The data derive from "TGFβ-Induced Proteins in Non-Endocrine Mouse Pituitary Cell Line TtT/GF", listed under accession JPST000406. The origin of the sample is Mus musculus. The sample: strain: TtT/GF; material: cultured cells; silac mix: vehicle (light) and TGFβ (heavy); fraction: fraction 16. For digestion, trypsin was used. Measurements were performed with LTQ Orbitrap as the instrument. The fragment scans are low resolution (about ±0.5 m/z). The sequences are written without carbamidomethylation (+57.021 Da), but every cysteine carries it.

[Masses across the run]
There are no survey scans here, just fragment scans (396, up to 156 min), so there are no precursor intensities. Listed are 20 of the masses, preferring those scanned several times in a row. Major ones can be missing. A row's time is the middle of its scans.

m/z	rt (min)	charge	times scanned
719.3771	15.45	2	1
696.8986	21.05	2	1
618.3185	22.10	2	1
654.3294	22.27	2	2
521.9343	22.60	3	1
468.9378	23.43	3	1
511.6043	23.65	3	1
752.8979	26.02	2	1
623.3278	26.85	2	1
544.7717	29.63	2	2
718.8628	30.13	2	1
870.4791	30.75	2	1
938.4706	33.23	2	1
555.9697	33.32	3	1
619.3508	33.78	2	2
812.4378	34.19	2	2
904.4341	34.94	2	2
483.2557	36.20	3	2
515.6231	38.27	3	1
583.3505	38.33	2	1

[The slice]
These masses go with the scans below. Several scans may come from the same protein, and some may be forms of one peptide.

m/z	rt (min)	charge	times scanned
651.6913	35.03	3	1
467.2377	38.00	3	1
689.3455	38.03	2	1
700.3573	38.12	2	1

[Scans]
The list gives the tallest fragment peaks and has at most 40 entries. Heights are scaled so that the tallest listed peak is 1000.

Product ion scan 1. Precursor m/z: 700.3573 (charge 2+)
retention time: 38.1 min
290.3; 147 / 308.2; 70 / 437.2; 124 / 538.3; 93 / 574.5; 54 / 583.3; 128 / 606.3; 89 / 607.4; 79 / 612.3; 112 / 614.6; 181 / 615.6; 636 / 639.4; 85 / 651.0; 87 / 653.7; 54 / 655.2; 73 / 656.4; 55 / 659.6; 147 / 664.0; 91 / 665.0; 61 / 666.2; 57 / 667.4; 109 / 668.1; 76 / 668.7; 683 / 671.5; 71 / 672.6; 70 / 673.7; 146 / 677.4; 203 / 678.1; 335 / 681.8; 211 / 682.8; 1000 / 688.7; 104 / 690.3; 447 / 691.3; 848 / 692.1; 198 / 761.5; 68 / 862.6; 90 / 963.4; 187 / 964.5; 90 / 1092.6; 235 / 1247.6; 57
Ranking:
#1 GIHETTFNSIM(ox)K(+6) | very likely, 90%
Source protein: Actin, cytoplasmic 2 (Actg1, P63260) (or a close relative)
Annotation: 614.6 is y5, 761.5 is y6 +F, 862.6 is y7 +T, 963.4 is y8 +T, 1092.6 is y9 +E, 615.6 is y10²⁺ +H, 308.2 is b3 +GIH, 437.2 is b4 +E, 538.3 is b5 +T, 639.4 is b6 +T, 1247.6 is b11, 606.3 is y10-H2O²⁺, 290.3 is b3-H2O, 691.3 is precursor-H2O²⁺, 964.5 is y8 isotope

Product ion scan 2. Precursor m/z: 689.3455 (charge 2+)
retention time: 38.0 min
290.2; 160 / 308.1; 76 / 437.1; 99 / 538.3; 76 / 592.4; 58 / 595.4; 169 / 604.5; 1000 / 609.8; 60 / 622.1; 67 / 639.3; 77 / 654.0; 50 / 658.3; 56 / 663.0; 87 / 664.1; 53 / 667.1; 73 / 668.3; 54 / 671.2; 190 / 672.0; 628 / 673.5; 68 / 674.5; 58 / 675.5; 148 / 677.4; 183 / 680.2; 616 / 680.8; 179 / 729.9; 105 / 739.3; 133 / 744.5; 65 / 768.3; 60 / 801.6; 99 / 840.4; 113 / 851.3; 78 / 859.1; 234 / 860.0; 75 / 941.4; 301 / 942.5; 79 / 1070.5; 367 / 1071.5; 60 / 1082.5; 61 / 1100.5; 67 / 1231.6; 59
Compared with scan 1, this peptide measures about 22.02 Da lighter. The peaks in common include scan 1's b3, b4, b5 and b6. Shifted by that mass: that scan's y5 to 592.4, y6 to 739.3, y7 to 840.4, y8 to 941.4, y9 to 1070.5.
Ranking:
#1 GIHETTFNSIMK | near certain, 99%
Source protein: Actin, cytoplasmic 2 (Actg1, P63260) (or a close relative)
Annotation: 592.4 is y5, 739.3 is y6 +F, 840.4 is y7 +T, 941.4 is y8 +T, 1070.5 is y9 +E, 604.5 is y10²⁺ +H, 308.1 is b3 +GIH, 437.1 is b4 +E, 538.3 is b5 +T, 639.3 is b6 +T, 1100.5 is b10, 1231.6 is b11 +M, 595.4 is y10-H2O²⁺, 290.2 is b3-H2O, 768.3 is b7-H2O, 1082.5 is b10-H2O, 680.2 is precursor-H2O²⁺, 942.5 is y8 isotope, 1071.5 is y9 isotope

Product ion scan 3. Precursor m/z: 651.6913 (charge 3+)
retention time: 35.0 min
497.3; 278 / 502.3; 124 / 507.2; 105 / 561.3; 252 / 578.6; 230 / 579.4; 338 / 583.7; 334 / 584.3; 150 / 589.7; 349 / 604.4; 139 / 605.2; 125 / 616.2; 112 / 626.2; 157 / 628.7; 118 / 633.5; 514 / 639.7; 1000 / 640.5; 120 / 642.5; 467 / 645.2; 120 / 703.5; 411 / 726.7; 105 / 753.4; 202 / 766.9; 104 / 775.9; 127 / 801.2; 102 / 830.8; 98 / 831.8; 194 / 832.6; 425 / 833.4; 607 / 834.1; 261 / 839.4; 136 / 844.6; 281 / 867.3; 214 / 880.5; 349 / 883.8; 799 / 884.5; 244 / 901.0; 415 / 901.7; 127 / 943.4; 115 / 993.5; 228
Ranking:
#1 LR(+6)PQTYDLQESNVHLK(+6) | near certain, 99%
Source protein: Septin-8 (Septin8, Q8CHH9)
Annotation: 502.3 is y4, 703.5 is y6 +SN, 832.6 is y7 +E, 839.4 is y14²⁺, 880.5 is b7, 993.5 is b8 +L, 497.3 is b8²⁺, 561.3 is b9²⁺ +Q, 626.2 is b10²⁺ +E, 726.7 is b12²⁺ +SN, 775.9 is b13²⁺ +V, 844.6 is b14²⁺ +H, 901.0 is b15²⁺ +L

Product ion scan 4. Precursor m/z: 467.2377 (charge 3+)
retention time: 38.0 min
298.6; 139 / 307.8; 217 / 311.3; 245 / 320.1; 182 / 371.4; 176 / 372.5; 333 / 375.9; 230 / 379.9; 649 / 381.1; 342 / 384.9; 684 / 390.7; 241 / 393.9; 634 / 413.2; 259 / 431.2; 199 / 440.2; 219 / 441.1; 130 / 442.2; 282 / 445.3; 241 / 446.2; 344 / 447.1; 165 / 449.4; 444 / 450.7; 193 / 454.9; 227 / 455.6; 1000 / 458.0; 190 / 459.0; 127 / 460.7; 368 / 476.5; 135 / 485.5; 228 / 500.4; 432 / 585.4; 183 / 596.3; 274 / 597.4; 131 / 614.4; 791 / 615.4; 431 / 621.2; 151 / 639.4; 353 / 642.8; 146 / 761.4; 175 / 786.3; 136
The same neutral mass as scan 1, in a different charge state and at about the same time. The peaks in common include scan 1's b6, y5 and y6.
Ranking:
#1 GIHETTFNSIM(ox)K(+6) | near certain, 99%
Source protein: Actin, cytoplasmic 2 (Actg1, P63260) (or a close relative)
Annotation: 413.2 is y3 +IM(ox)K(+6), 500.4 is y4 +S, 614.4 is y5 +N, 307.8 is y5²⁺, 761.4 is y6 +F, 381.1 is y6²⁺, 639.4 is b6, 320.1 is b6²⁺, 786.3 is b7 +F, 393.9 is b7²⁺, 450.7 is b8²⁺ +N, 311.3 is b6-H2O²⁺, 384.9 is b7-H2O²⁺

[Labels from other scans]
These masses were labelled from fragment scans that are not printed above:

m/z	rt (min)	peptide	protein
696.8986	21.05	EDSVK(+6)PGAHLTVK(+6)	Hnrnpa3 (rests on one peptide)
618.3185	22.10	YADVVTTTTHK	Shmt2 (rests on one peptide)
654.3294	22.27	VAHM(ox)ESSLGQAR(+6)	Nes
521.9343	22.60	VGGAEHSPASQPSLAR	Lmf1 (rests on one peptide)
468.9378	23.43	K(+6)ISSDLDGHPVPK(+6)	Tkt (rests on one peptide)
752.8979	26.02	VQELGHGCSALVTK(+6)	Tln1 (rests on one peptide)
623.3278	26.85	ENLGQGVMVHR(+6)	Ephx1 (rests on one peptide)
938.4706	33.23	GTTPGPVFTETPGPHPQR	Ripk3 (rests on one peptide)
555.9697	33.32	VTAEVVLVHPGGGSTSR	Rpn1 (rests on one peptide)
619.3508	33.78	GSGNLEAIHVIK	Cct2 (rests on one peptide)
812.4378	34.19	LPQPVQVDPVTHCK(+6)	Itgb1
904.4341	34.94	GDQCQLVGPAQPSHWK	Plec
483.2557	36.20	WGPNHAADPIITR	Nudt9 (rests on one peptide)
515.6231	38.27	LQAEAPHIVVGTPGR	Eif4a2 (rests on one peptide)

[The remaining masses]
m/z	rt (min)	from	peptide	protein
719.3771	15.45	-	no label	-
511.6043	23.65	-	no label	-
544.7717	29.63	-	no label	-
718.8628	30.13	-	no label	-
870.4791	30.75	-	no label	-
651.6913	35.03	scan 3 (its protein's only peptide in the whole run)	LR(+6)PQTYDLQESNVHLK(+6)	Septin8 (rests on one peptide)
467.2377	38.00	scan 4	GIHETTFNSIM(ox)K(+6)	Actg1 (or a close relative)
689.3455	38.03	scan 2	GIHETTFNSIMK	Actg1 (or a close relative)
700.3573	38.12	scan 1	GIHETTFNSIM(ox)K(+6)	Actg1 (or a close relative)
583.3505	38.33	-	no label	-